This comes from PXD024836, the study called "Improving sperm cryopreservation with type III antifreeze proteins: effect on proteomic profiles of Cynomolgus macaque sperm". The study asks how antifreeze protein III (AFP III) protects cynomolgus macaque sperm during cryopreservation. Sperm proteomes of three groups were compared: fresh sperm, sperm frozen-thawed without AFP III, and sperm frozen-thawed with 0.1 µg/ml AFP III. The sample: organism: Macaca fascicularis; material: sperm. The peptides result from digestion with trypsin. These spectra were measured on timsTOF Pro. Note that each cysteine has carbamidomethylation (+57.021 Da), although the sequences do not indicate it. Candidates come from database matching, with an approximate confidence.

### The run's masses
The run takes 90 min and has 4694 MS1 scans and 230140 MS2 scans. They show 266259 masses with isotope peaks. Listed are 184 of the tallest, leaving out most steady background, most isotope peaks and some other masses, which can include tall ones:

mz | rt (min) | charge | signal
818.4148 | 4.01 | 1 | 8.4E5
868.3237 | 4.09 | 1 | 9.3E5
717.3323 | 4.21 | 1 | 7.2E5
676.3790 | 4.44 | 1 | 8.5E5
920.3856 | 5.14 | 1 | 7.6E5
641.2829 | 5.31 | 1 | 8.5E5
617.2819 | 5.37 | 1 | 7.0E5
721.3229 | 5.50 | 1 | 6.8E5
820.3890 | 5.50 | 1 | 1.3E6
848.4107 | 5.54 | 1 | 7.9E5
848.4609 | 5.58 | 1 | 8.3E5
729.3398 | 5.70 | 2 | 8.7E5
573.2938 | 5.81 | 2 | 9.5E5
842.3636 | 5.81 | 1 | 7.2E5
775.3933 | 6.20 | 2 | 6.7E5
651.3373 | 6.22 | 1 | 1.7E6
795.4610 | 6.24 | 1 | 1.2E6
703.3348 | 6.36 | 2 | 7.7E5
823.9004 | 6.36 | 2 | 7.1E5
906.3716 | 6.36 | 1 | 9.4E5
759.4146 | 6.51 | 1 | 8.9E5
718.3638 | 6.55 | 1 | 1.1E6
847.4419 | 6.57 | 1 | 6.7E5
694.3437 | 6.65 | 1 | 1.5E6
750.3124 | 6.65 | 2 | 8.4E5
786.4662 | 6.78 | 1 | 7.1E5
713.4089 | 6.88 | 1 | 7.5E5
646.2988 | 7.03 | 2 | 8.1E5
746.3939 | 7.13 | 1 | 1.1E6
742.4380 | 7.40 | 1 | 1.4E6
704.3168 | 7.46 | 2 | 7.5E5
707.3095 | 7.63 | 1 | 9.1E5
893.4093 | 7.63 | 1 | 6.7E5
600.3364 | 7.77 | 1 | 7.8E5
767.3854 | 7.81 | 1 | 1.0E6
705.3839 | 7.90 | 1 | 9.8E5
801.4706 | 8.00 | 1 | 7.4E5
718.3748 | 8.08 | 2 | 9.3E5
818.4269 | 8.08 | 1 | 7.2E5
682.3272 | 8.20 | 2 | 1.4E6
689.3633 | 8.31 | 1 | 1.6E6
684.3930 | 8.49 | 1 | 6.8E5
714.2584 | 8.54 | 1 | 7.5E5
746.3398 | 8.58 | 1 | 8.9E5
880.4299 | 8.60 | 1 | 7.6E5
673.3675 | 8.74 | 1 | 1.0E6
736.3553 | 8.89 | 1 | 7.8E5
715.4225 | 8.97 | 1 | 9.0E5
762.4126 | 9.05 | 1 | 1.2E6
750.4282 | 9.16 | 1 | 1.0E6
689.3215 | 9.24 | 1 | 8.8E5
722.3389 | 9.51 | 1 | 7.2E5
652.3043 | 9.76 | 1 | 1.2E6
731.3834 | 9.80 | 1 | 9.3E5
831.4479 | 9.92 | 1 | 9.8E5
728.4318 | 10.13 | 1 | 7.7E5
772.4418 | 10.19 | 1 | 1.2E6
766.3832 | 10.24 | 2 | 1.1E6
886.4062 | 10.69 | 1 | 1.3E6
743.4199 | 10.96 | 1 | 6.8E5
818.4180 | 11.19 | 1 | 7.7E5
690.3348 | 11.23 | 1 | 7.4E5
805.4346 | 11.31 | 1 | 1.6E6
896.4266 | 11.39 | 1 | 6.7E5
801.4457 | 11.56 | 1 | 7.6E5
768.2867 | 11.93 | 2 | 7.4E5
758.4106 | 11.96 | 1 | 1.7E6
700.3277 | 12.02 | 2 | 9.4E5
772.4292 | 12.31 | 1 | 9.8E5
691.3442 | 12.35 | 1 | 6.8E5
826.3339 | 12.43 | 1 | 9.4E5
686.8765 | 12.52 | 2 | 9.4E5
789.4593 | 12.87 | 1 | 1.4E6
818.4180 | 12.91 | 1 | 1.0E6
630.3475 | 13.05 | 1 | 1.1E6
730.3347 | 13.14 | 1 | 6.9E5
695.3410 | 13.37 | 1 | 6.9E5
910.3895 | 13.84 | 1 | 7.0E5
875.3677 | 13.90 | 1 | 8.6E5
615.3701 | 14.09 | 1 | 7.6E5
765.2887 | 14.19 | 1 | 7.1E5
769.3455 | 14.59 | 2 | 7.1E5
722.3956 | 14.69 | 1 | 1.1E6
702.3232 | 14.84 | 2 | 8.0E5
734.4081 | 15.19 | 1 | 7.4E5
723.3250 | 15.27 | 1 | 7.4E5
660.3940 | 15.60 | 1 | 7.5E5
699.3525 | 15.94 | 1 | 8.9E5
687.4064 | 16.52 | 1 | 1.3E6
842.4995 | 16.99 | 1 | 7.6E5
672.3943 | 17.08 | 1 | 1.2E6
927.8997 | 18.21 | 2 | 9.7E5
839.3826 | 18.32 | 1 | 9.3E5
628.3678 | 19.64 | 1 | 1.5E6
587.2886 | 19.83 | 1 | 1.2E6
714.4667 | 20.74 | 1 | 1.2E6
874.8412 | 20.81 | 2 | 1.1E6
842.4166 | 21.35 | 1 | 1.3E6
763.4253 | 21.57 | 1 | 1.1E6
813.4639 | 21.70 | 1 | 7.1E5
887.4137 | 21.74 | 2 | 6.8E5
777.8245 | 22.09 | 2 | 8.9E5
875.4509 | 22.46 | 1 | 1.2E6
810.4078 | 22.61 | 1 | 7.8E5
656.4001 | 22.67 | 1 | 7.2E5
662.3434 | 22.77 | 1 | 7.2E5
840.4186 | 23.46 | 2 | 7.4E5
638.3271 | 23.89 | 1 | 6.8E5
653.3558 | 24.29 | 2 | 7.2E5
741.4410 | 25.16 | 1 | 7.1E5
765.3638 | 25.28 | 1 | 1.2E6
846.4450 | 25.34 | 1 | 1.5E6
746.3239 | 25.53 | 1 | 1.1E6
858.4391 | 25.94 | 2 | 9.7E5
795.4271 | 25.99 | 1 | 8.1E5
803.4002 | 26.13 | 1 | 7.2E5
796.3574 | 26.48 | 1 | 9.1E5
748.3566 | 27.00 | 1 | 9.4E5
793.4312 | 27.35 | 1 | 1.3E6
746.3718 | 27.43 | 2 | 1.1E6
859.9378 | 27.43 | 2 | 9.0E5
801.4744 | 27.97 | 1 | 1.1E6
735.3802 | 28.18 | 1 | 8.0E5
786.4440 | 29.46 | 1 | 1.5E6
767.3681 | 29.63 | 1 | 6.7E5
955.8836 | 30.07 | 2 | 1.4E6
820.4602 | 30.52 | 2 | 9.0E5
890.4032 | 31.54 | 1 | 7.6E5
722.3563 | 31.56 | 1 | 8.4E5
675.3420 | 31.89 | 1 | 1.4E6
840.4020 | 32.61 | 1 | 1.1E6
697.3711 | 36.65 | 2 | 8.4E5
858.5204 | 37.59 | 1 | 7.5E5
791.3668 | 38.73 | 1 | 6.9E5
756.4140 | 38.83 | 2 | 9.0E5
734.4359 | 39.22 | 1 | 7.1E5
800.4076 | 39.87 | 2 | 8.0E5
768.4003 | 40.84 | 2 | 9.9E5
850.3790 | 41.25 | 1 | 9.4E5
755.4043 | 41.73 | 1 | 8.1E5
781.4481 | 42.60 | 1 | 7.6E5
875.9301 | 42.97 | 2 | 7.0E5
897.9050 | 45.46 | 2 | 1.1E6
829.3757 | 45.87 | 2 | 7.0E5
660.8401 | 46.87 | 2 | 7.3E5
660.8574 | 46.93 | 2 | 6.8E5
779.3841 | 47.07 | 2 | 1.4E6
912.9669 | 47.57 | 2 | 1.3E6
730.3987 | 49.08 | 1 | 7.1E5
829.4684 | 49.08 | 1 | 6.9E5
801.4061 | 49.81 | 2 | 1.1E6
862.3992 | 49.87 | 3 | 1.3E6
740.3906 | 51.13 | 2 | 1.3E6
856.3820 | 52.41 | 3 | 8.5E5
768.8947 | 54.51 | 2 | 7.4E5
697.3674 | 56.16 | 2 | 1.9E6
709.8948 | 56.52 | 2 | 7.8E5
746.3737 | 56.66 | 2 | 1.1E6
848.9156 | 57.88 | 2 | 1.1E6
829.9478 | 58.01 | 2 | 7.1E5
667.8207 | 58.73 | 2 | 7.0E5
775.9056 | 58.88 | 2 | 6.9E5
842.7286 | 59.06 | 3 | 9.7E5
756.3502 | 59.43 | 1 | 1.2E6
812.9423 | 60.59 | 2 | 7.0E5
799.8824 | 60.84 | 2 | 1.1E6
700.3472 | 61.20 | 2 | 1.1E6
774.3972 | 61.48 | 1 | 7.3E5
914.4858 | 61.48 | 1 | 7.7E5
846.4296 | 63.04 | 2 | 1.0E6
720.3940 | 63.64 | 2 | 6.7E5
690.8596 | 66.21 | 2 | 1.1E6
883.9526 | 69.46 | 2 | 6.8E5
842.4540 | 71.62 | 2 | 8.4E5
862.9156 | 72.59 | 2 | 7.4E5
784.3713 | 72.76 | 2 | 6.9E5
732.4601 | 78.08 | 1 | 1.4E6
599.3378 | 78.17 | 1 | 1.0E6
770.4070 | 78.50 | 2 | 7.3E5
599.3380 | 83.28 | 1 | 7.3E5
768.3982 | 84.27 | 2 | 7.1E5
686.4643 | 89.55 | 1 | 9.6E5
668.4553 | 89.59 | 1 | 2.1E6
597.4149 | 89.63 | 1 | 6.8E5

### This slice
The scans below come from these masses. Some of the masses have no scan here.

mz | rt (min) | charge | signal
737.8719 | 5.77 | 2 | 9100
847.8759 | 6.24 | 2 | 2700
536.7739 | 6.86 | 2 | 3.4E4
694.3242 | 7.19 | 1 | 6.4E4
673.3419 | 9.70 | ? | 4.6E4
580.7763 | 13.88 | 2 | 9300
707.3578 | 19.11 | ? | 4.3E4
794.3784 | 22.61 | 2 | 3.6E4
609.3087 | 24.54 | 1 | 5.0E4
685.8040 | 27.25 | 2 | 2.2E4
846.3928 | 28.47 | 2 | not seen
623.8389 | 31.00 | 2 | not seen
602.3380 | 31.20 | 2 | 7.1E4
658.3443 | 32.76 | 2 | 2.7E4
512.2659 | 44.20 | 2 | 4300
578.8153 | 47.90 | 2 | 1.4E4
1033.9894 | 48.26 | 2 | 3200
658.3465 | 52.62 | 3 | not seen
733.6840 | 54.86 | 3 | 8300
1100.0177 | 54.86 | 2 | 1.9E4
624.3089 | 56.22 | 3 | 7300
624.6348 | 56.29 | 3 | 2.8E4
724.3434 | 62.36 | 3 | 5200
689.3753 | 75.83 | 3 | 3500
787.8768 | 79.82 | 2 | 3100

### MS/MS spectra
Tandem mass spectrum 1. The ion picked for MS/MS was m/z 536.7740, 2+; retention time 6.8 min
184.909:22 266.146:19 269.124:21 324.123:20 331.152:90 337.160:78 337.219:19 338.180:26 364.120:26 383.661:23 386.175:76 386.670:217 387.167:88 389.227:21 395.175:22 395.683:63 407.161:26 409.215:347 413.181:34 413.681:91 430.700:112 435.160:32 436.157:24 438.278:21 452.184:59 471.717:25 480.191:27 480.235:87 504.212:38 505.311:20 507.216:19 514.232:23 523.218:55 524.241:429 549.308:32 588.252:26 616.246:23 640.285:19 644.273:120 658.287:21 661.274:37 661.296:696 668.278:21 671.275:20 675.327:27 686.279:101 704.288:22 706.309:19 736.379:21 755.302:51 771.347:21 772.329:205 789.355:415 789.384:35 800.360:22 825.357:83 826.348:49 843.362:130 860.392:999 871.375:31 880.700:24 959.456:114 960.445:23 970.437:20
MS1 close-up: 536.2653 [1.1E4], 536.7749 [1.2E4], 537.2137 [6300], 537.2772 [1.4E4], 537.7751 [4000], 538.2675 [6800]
Suggested sequence: LVAQHDAYR 0.99
Annotated peaks: 338.180 = y2 +YR; 409.215 = y3 +A; 524.241 = y4 +D; 661.296 = y5 +H; 331.152 = y5++; 789.355 = y6 +Q; 860.392 = y7 +A; 430.700 = y7++; 959.456 = y8 +V; 480.235 = y8++; 549.308 = b5; 507.216 = y4-NH3; 644.273 = y5-NH3; 771.347 = y6-H2O; 772.329 = y6-NH3; 386.175 = y6-H2O++; 386.670 = y6-NH3++; 843.362 = y7-NH3; 471.717 = y8-NH3++; 337.160 = internal AQH; 452.184 = internal AQHD

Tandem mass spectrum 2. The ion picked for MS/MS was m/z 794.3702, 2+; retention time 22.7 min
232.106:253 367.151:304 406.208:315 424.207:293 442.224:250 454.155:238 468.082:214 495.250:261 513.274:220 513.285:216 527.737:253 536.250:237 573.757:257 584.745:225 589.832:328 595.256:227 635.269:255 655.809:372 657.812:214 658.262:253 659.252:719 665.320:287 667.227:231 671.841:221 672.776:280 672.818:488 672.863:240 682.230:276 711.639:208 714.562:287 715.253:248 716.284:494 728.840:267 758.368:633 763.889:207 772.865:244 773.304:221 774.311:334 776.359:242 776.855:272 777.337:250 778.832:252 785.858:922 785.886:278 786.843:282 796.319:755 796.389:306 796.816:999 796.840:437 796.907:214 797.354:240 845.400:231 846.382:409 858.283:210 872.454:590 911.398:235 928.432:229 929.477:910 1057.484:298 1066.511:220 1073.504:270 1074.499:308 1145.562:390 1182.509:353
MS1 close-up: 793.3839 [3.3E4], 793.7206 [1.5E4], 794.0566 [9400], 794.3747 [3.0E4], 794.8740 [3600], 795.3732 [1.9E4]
Suggested sequence: MEFNHGPQLQCVK 0.60; something unlisted 0.40
Annotated peaks: 406.208 = y3 +CVK; 872.454 = y7; 929.477 = y8 +G; 728.840 = y12++; 659.252 = b5; 527.737 = b9++; 655.809 = y11-NH3++; 785.858 = precursor-NH3++

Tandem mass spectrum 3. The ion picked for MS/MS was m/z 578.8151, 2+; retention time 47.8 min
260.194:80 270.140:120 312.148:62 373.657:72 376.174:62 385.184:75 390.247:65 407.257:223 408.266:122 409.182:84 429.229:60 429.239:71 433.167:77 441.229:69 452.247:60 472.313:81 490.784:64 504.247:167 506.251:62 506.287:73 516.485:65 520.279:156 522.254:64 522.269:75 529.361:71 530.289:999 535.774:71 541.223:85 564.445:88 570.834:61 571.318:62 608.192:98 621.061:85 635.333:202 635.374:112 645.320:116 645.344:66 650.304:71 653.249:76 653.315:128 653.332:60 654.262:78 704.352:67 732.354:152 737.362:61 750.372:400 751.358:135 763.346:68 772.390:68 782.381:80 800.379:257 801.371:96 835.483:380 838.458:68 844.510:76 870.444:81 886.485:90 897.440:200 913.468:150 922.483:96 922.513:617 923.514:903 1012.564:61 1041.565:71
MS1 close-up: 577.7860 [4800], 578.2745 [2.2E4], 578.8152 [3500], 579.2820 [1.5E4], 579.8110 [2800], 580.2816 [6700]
Suggested sequence: PHSSLLDFLK 0.99
Annotated peaks: 260.194 = y2 +LK; 407.257 = y3 +F; 635.374 = y5 +LD; 835.483 = y7 +SL; 922.513 = y8 +S; 530.289 = y9++ +H; 409.182 = b4; 522.269 = b5 +L; 635.333 = b6 +L; 750.372 = b7 +D; 897.440 = b8 +F; 1041.565 = y9-H2O; 504.247 = b5-H2O; 732.354 = b7-H2O; 429.229 = internal SLLD

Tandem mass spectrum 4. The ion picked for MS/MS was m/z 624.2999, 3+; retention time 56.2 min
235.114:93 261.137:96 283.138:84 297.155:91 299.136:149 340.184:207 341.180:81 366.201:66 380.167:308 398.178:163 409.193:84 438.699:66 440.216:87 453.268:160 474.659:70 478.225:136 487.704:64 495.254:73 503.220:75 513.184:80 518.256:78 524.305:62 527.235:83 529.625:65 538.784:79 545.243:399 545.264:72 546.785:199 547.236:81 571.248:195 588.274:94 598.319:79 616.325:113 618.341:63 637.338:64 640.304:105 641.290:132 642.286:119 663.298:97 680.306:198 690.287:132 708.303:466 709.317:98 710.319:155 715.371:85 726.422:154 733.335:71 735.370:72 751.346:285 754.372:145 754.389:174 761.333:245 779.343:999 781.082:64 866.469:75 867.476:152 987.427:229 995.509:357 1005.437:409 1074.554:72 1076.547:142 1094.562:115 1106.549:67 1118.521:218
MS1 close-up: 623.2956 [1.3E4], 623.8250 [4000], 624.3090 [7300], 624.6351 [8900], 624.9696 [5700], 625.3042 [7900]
Suggested sequence: not identified

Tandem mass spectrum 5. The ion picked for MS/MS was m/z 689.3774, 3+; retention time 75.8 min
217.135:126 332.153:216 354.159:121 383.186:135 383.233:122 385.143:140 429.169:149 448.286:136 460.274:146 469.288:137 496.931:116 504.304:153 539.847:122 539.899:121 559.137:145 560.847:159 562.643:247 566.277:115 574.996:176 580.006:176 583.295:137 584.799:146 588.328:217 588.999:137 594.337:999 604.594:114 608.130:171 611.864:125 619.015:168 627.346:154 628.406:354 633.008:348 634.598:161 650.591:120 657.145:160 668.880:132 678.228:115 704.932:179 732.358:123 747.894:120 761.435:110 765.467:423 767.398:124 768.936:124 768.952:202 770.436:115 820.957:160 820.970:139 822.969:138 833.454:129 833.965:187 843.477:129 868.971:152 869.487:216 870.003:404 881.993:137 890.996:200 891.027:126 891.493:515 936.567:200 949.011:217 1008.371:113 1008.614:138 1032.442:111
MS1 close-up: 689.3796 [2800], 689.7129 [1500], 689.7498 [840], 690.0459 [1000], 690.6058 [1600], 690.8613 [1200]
Suggested sequence: GIDPFSLDTLAK[Carbamyl]HGIVALR 0.90
Annotated peaks: 628.406 = y6; 765.467 = y7 +H; 383.233 = y7++; 936.567 = y8 +K[Carbamyl]; 504.304 = y9++ +A; 560.847 = y10++ +L; 668.880 = y12++ +DT; 768.952 = y14++ +SL; 890.996 = y16++ +PF; 594.337 = y16+++; 383.186 = b4; 460.274 = y8-NH3++; 833.454 = y15-H2O++; 833.965 = y15-NH3++; 881.993 = y16-H2O++

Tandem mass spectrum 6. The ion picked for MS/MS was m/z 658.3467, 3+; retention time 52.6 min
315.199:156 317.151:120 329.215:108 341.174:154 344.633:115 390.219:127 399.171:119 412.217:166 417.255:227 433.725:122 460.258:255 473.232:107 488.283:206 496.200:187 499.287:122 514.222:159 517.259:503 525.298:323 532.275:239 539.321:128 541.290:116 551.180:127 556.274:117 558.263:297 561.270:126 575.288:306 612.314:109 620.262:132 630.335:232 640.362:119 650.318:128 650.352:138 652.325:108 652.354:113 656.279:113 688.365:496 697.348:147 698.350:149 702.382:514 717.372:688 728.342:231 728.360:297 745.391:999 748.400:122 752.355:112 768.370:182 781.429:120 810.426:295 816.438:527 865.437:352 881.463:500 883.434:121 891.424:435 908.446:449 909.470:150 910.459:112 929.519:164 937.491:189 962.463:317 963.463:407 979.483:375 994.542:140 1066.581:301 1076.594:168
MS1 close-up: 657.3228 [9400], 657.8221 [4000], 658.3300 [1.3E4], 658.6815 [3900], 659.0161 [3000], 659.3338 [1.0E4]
Suggested sequence: IINEPTAAAIAYGLDK[Carbamyl]GGR 0.40; something unlisted 0.60
Annotated peaks: 460.258 = y4; 575.288 = y5 +D; 688.365 = y6 +L; 745.391 = y7 +G; 908.446 = y8 +Y; 979.483 = y9 +A; 810.426 = b8; 881.463 = b9 +A; 994.542 = b10 +I; 558.263 = y5-NH3; 728.360 = y7-NH3; 891.424 = y8-NH3; 962.463 = y9-NH3; 412.217 = internal PTAAA; 525.298 = internal PTAAAI

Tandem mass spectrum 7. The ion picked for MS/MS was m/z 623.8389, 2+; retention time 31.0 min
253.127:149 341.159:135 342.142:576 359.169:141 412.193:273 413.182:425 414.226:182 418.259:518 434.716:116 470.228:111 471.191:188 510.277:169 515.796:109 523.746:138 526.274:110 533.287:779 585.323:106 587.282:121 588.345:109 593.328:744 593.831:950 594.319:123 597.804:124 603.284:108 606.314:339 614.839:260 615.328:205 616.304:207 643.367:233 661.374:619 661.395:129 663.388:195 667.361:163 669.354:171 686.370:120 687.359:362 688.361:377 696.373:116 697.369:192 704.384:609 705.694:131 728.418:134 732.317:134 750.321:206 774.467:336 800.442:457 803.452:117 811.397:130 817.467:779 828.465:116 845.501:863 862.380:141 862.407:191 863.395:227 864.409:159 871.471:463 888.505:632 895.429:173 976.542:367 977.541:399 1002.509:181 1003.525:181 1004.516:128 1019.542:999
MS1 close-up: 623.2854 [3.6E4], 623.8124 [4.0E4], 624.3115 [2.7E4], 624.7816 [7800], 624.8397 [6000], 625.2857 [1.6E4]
Suggested sequence: QVMALK[Carbamyl]DTIGK 0.90
Annotated peaks: 418.259 = y4; 533.287 = y5 +D; 704.384 = y6 +K[Carbamyl]; 817.467 = y7 +L; 888.505 = y8 +A; 1019.542 = y9 +M; 510.277 = y9++; 359.169 = b3 +QVM; 686.370 = y6-H2O; 687.359 = y6-NH3; 800.442 = y7-NH3; 871.471 = y8-NH3; 1002.509 = y9-NH3; 341.159 = b3-H2O; 342.142 = b3-NH3; 412.193 = b4-H2O; 413.182 = b4-NH3; 696.373 = b6-H2O; 697.369 = b6-NH3; 811.397 = b7-H2O; 614.839 = precursor-H2O++; 615.328 = precursor-NH3++

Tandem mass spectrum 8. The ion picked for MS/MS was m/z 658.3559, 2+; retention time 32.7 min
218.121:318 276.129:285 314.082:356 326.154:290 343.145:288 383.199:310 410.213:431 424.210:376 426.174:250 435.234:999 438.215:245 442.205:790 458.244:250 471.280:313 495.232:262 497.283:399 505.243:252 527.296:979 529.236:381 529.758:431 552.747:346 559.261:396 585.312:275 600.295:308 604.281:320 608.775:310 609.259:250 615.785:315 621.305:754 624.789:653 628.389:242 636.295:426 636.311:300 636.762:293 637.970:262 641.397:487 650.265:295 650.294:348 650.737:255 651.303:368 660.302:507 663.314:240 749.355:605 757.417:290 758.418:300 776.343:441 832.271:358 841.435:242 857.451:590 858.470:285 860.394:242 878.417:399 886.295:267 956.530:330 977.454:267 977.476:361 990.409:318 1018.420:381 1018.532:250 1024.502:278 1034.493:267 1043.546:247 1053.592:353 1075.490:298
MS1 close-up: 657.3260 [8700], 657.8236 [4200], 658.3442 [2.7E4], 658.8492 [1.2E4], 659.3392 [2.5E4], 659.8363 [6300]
Suggested sequence: YVPVTDVAPLNK 0.90
Annotated peaks: 641.397 = y6; 956.530 = y9 +VTD; 1053.592 = y10 +P; 527.296 = y10++

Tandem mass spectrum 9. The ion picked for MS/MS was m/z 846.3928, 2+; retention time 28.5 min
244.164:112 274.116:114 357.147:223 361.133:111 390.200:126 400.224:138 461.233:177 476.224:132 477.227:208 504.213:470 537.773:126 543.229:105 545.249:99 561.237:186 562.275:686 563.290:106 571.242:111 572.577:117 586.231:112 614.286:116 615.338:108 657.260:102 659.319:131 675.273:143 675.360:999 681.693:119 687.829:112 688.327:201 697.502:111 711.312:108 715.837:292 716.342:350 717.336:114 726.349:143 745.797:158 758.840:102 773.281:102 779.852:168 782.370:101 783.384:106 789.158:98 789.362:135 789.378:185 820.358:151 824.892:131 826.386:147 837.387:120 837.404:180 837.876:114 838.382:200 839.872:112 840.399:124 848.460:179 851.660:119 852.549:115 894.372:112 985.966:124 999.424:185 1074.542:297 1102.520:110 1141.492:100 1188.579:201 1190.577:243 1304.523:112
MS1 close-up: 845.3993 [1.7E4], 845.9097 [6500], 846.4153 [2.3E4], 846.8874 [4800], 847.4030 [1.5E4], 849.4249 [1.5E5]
Suggested sequence: none found

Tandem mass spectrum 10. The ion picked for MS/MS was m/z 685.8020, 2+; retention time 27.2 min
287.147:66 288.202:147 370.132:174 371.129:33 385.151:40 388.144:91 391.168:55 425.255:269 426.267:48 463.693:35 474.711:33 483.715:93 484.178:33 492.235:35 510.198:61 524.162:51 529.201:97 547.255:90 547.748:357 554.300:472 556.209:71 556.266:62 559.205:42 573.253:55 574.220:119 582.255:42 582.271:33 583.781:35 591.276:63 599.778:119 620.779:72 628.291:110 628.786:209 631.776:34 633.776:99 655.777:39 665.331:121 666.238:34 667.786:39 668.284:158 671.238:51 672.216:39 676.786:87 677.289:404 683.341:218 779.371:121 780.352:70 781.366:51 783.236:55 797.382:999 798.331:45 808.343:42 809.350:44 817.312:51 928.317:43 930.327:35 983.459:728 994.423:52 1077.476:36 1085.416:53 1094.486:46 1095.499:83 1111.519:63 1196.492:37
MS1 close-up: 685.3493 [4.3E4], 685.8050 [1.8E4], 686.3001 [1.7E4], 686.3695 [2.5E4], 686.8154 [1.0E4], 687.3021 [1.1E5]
Suggested sequence: DGSQWNEEHLR 0.99
Annotated peaks: 288.202 = y2 +LR; 425.255 = y3 +H; 554.300 = y4 +E; 683.341 = y5 +E; 797.382 = y6 +N; 983.459 = y7 +W; 492.235 = y7++; 1111.519 = y8 +Q; 556.266 = y8++; 599.778 = y9++ +S; 628.291 = y10++ +G; 388.144 = b4; 574.220 = b5 +W; 817.312 = b7 +NE; 1196.492 = b10 +EHL; 665.331 = y5-H2O; 779.371 = y6-H2O; 780.352 = y6-NH3; 483.715 = y7-NH3++; 1094.486 = y8-NH3; 547.255 = y8-H2O++; 547.748 = y8-NH3++; 370.132 = b4-H2O; 556.209 = b5-H2O; 671.238 = b6-NH3; 676.786 = precursor-H2O++; 677.289 = precursor-NH3++

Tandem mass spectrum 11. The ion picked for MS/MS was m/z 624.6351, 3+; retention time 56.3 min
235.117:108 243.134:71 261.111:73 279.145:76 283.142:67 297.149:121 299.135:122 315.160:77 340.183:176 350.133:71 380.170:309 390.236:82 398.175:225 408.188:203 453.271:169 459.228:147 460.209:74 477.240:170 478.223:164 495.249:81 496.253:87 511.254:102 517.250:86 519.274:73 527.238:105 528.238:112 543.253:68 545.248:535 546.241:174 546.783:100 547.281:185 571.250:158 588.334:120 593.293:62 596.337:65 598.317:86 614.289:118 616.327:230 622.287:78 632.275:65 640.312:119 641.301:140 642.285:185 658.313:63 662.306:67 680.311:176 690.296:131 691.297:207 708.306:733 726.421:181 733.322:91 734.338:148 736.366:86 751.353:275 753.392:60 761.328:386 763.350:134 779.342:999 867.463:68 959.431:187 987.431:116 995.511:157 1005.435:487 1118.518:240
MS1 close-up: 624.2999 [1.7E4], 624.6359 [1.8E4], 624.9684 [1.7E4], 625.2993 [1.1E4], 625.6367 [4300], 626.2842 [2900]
Suggested sequence: no confident match

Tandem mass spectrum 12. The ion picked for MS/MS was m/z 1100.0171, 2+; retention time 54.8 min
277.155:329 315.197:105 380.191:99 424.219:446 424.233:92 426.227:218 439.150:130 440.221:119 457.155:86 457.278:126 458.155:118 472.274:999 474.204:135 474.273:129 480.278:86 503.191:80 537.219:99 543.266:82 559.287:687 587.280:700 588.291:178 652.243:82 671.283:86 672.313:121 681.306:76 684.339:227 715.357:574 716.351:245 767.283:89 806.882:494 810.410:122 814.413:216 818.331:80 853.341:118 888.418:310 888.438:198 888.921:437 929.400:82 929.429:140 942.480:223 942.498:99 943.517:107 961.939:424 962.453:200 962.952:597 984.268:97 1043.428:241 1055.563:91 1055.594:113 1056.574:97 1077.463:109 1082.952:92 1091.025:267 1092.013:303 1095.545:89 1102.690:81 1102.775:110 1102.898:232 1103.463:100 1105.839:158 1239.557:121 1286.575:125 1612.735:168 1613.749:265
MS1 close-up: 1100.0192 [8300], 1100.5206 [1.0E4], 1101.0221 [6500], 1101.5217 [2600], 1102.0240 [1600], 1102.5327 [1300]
Suggested sequence: IYFYPEDDTIQVNEPEVK 0.99
Annotated peaks: 472.274 = y4; 715.357 = y6 +NE; 814.413 = y7 +V; 942.498 = y8 +Q; 1055.563 = y9 +I; 1612.735 = y14; 806.882 = y14++; 888.418 = y15++ +Y; 961.939 = y16++ +F; 277.155 = b2 +IY; 424.219 = b3 +F; 587.280 = b4 +Y; 684.339 = b5 +P; 1043.428 = b8 +EDD; 1239.557 = b10-H2O; 559.287 = a4; 1091.025 = precursor-H2O++; 457.155 = internal PEDD; 671.283 = internal PEDDTI; 888.921 = y15++ isotope; 1056.574 = y9 isotope; 1613.749 = y14 isotope

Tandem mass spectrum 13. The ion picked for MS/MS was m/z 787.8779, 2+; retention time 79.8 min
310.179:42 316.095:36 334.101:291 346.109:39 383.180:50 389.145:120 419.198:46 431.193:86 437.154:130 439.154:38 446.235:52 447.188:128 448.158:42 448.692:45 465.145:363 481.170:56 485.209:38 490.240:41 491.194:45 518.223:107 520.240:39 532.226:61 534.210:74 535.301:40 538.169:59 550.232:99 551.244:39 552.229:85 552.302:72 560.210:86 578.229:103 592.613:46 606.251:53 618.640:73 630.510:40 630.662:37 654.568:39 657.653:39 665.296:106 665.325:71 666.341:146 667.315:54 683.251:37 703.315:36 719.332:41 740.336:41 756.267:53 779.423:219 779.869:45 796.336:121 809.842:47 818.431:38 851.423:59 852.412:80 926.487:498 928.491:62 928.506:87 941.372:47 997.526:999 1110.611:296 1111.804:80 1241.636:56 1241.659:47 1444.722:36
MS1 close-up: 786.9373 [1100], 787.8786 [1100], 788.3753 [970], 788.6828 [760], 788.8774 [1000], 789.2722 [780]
Suggested sequence: MSDMIAFINEYLK 0.99
Annotated peaks: 552.302 = y4; 666.341 = y5 +N; 779.423 = y6 +I; 926.487 = y7 +F; 997.526 = y8 +A; 1110.611 = y9 +I; 1241.659 = y10 +M; 334.101 = b3 +MSD; 465.145 = b4 +M; 578.229 = b5 +I; 796.336 = b7 +AF; 316.095 = b3-H2O; 560.210 = b5-H2O; 550.232 = a5; 431.193 = internal DMIA; 446.235 = internal AFIN; 447.188 = internal SDMI; 520.240 = internal INEY

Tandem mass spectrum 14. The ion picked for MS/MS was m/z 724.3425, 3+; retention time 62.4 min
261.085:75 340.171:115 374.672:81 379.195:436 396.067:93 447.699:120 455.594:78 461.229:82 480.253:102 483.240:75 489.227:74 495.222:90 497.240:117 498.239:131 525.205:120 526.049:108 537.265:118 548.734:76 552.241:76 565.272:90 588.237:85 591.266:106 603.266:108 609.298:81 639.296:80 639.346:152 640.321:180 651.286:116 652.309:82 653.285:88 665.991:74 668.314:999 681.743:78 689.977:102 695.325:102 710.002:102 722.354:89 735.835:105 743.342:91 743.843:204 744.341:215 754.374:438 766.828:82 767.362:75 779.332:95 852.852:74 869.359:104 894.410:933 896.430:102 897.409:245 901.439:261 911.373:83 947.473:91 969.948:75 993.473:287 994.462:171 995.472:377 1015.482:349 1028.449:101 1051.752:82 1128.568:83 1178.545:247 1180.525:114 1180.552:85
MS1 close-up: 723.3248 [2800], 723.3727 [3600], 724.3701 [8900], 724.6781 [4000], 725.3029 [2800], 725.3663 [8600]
Suggested sequence: TLHQGMPEVYNFDFITMK 0.99
Annotated peaks: 379.195 = y3 +TMK; 639.346 = y5 +FI; 754.374 = y6 +D; 901.439 = y7 +F; 1015.482 = y8 +N; 1178.545 = y9 +Y; 480.253 = b4; 668.314 = b6 +GM; 894.410 = b8 +PE; 993.473 = b9 +V; 497.240 = b9++; 743.843 = y12-NH3++; 969.948 = y16-H2O++; 651.286 = b6-NH3; 374.672 = b7-NH3++; 640.321 = a6; 489.227 = internal PEVY; 744.341 = y12-NH3++ isotope

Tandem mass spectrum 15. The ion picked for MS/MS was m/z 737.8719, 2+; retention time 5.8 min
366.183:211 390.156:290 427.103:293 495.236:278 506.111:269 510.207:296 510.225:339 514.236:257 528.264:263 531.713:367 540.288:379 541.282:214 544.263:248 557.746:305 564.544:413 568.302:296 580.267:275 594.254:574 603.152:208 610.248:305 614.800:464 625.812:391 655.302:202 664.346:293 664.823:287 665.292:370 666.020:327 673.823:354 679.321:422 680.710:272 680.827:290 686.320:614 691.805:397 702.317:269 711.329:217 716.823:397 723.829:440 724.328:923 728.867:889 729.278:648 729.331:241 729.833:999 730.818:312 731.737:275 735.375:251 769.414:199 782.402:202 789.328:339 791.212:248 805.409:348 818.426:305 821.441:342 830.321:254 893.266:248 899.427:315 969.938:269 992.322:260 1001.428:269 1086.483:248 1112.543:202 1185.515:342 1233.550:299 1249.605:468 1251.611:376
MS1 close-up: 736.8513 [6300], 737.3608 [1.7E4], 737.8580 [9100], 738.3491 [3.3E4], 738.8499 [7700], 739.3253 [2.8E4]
Suggested sequence: KPHNVMIDHQQK 0.65; something unlisted 0.35
Annotated peaks: 540.288 = y4; 655.302 = y5 +D; 899.427 = y7 +MI; 1112.543 = y9 +NV; 1249.605 = y10 +H; 673.823 = y11++ +P; 664.823 = b11++; 528.264 = b9-NH3++; 728.867 = precursor-H2O++

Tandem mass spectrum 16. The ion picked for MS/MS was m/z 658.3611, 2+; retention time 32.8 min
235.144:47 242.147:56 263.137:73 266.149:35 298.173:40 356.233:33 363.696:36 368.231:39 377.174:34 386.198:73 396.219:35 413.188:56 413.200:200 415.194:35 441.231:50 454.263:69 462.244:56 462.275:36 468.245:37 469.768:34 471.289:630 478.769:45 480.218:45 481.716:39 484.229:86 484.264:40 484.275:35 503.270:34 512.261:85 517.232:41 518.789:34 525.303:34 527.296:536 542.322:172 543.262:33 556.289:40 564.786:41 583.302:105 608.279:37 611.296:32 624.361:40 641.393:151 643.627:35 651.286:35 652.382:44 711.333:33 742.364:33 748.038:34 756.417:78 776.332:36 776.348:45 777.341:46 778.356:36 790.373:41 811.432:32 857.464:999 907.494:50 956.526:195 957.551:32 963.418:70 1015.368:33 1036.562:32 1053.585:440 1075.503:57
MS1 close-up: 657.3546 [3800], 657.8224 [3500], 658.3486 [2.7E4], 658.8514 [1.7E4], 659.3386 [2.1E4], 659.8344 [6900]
Same precursor as scan 8 and at about the same time. The peaks in common include that scan's y6, y9, y10 and y10++.
Suggested sequence: YVPVTDVAPLNK 0.99
Annotated peaks: 471.289 = y4; 542.322 = y5 +A; 641.393 = y6 +V; 756.417 = y7 +D; 857.464 = y8 +T; 956.526 = y9 +V; 478.769 = y9++; 1053.585 = y10 +P; 527.296 = y10++; 263.137 = b2 +YV; 454.263 = y4-NH3; 525.303 = y5-NH3; 624.361 = y6-NH3; 469.768 = y9-H2O++; 1036.562 = y10-NH3; 235.144 = a2; 298.173 = internal PVT; 396.219 = internal APLN; 413.200 = internal PVTD; 583.302 = internal PVTDVA

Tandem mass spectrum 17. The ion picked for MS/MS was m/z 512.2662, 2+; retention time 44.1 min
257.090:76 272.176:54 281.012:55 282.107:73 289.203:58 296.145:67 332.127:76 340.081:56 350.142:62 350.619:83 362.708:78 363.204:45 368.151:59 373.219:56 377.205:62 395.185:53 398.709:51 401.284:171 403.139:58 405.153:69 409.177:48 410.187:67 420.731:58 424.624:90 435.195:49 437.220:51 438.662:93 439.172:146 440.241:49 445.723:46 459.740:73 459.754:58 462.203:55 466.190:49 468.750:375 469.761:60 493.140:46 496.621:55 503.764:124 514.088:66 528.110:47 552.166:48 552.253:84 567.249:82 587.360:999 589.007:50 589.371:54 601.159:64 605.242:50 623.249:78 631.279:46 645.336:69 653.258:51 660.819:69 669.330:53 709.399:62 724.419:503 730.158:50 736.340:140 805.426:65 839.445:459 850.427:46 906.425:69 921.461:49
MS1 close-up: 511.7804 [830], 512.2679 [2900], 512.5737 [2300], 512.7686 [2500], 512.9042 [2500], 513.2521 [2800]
Suggested sequence: SPDHWILR 0.99
Annotated peaks: 401.284 = y3 +ILR; 587.360 = y4 +W; 724.419 = y5 +H; 362.708 = y5++; 839.445 = y6 +D; 468.750 = y7++ +P; 623.249 = b5; 736.340 = b6 +I; 459.754 = y7-H2O++; 282.107 = b3-H2O; 605.242 = b5-H2O; 503.764 = precursor-NH3++; 350.142 = internal PDH; 552.253 = internal DHWI

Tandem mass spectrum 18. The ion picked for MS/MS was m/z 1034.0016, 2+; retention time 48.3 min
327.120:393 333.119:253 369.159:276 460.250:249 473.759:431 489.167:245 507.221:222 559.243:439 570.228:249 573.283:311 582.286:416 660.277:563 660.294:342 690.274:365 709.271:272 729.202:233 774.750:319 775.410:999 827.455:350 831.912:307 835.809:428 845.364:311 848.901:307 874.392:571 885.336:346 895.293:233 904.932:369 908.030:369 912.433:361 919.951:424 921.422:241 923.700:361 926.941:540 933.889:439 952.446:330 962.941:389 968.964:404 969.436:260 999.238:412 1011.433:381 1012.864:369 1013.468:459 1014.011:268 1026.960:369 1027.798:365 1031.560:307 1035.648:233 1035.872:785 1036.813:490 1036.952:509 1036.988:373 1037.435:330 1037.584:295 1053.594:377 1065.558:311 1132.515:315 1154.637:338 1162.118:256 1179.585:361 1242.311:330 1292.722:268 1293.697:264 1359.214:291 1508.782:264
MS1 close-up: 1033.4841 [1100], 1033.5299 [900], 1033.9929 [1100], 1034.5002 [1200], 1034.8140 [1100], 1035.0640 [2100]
Suggested sequence: no confident match

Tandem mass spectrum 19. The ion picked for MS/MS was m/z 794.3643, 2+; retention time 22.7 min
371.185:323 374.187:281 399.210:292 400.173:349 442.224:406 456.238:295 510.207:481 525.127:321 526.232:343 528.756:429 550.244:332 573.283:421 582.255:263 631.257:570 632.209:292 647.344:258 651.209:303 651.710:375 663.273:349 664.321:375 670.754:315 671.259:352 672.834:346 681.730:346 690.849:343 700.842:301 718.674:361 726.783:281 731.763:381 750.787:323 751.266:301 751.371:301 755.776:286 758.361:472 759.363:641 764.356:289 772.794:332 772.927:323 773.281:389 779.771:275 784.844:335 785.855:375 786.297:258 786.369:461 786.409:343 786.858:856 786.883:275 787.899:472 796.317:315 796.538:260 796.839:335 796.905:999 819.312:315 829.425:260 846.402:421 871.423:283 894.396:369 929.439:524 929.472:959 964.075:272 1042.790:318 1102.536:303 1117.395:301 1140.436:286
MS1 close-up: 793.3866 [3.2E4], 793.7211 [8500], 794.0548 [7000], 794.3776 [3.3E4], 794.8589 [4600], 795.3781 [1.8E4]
Suggested sequence: MEFNHGPQLQCVK 0.30; something unlisted 0.70
Annotated peaks: 647.344 = y5; 929.472 = y8 +GPQ; 664.321 = y11++ +FNH; 796.317 = b7-NH3; 663.273 = b11-NH3++; 785.855 = precursor-NH3++

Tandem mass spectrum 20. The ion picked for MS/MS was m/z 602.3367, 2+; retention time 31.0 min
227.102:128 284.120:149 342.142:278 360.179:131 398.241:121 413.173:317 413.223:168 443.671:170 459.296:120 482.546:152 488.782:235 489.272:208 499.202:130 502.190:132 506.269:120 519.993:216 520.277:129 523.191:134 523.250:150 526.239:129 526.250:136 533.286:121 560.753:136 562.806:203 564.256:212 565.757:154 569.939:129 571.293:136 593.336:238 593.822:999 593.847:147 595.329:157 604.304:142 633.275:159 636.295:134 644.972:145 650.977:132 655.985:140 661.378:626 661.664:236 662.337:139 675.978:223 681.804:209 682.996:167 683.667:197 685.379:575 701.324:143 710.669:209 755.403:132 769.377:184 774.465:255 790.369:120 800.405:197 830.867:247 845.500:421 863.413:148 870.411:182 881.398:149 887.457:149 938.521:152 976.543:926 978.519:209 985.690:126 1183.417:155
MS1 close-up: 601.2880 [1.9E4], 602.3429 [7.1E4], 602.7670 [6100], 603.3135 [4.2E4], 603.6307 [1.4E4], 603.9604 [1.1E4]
Against scan 7, the neutral mass is about 43.00 Da lighter. Shared peaks include scan 7's y5. Moved by the same mass, divided by the ion's charge: that scan's y6 to 661.378, y7 to 774.465, y8 to 845.500, y9 to 976.543, y9++ to 488.782.
Suggested sequence: QVMALKDTIGK 0.99
Annotated peaks: 533.286 = y5; 661.378 = y6 +K; 774.465 = y7 +L; 845.500 = y8 +A; 976.543 = y9 +M; 488.782 = y9++; 887.457 = b8; 342.142 = b3-NH3; 413.173 = b4-NH3; 769.377 = b7-NH3; 520.277 = b10-H2O++; 593.336 = precursor-H2O++; 593.822 = precursor-NH3++

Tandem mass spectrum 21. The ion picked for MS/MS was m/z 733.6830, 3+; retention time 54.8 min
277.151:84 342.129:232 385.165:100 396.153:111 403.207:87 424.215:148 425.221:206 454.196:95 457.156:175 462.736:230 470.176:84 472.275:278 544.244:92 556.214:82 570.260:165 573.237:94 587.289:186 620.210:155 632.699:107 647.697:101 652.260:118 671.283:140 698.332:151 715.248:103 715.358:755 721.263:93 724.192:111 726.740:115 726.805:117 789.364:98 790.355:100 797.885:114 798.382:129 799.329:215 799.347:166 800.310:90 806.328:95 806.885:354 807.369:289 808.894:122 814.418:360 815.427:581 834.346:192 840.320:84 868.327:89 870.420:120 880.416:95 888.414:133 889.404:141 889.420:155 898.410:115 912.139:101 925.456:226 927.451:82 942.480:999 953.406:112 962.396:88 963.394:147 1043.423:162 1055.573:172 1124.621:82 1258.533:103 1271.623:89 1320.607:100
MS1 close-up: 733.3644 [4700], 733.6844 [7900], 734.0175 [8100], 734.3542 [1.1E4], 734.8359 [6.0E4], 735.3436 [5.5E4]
The same neutral mass as scan 12, in a different charge state and at about the same time. Recurring here: that scan's b8, y4, y6, y7, y8, y9, y14++ and y15++.
Suggested sequence: IYFYPEDDTIQVNEPEVK 0.99
Annotated peaks: 472.275 = y4; 715.358 = y6 +NE; 814.418 = y7 +V; 942.480 = y8 +Q; 1055.573 = y9 +I; 1271.623 = y11 +DT; 806.885 = y14++ +PED; 888.414 = y15++ +Y; 277.151 = b2 +IY; 424.215 = b3 +F; 587.289 = b4 +Y; 1043.423 = b8; 698.332 = y6-NH3; 925.456 = y8-NH3; 462.736 = y8-H2O++; 797.885 = y14-H2O++; 798.382 = y14-NH3++; 342.129 = internal PED; 457.156 = internal PEDD; 671.283 = internal PEDDTI

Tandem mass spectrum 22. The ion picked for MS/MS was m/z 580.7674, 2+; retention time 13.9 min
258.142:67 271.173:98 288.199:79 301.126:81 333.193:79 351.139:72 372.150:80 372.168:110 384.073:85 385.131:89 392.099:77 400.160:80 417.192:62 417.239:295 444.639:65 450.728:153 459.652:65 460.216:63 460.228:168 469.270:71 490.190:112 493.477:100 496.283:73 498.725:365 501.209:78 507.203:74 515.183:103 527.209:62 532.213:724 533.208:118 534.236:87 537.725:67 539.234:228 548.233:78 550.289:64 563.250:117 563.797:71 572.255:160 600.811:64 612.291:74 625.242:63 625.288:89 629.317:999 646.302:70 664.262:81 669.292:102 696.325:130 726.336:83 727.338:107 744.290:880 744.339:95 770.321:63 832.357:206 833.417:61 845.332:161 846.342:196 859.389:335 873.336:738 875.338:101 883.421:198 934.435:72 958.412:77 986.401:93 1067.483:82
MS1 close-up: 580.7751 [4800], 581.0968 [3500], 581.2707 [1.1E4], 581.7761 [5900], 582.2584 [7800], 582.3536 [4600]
Suggested sequence: MERDPDELR 0.99
Annotated peaks: 288.199 = y2 +LR; 417.239 = y3 +E; 629.317 = y5 +PD; 744.339 = y6 +D; 450.728 = y7++ +R; 417.192 = b3 +MER; 532.213 = b4 +D; 744.290 = b6 +PD; 873.336 = b7 +E; 986.401 = b8 +L; 271.173 = y2-NH3; 612.291 = y5-NH3; 726.336 = y6-H2O; 727.338 = y6-NH3; 883.421 = y7-NH3; 400.160 = b3-NH3; 515.183 = b4-NH3; 845.332 = a7; 572.255 = precursor-NH3++

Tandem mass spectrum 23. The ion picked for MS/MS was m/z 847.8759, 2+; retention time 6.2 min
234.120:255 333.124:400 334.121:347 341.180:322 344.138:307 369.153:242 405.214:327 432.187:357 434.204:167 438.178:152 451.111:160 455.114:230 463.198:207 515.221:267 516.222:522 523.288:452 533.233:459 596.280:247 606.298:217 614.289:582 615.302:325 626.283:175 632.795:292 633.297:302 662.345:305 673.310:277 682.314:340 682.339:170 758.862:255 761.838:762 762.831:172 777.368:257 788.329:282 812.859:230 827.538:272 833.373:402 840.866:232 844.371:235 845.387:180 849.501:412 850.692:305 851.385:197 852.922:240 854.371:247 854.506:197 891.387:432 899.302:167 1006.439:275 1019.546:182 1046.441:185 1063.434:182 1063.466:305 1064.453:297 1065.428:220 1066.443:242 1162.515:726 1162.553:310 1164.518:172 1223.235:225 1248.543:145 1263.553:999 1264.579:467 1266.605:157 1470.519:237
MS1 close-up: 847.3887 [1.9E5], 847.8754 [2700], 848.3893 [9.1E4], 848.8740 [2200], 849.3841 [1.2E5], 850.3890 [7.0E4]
Suggested sequence: ATCVTVGDDNEETKR 0.98
Annotated peaks: 662.345 = y5; 1006.439 = y8 +DDN; 1063.466 = y9 +G; 1162.515 = y10 +V; 1263.553 = y11 +T; 761.838 = y13++ +CV; 333.124 = b3 +ATC; 432.187 = b4 +V; 533.233 = b5 +T; 1046.441 = y9-NH3; 673.310 = y12-NH3++; 515.221 = b5-H2O; 614.289 = b6-H2O

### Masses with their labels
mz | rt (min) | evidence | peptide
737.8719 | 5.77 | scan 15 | KPHNVMIDHQQK (uncertain)
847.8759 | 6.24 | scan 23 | ATCVTVGDDNEETKR
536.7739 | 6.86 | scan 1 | LVAQHDAYR
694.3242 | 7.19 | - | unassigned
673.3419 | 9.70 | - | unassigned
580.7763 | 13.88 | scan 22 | MERDPDELR
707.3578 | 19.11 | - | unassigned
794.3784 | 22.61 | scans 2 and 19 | MEFNHGPQLQCVK (uncertain)
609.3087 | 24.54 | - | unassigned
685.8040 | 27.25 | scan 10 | DGSQWNEEHLR
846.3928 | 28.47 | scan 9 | unassigned
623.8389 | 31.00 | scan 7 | QVMALK[Carbamyl]DTIGK
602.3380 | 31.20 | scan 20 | QVMALKDTIGK
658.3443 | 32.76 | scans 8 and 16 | YVPVTDVAPLNK
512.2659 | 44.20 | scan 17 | SPDHWILR
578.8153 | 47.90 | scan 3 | PHSSLLDFLK
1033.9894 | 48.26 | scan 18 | unassigned
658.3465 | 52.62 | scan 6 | IINEPTAAAIAYGLDK[Carbamyl]GGR (only a guess)
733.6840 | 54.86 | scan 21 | IYFYPEDDTIQVNEPEVK
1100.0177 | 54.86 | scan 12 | IYFYPEDDTIQVNEPEVK
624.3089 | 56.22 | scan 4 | unassigned
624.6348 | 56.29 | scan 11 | unassigned
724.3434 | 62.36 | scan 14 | TLHQGMPEVYNFDFITMK
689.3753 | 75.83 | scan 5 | GIDPFSLDTLAK[Carbamyl]HGIVALR
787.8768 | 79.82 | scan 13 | MSDMIAFINEYLK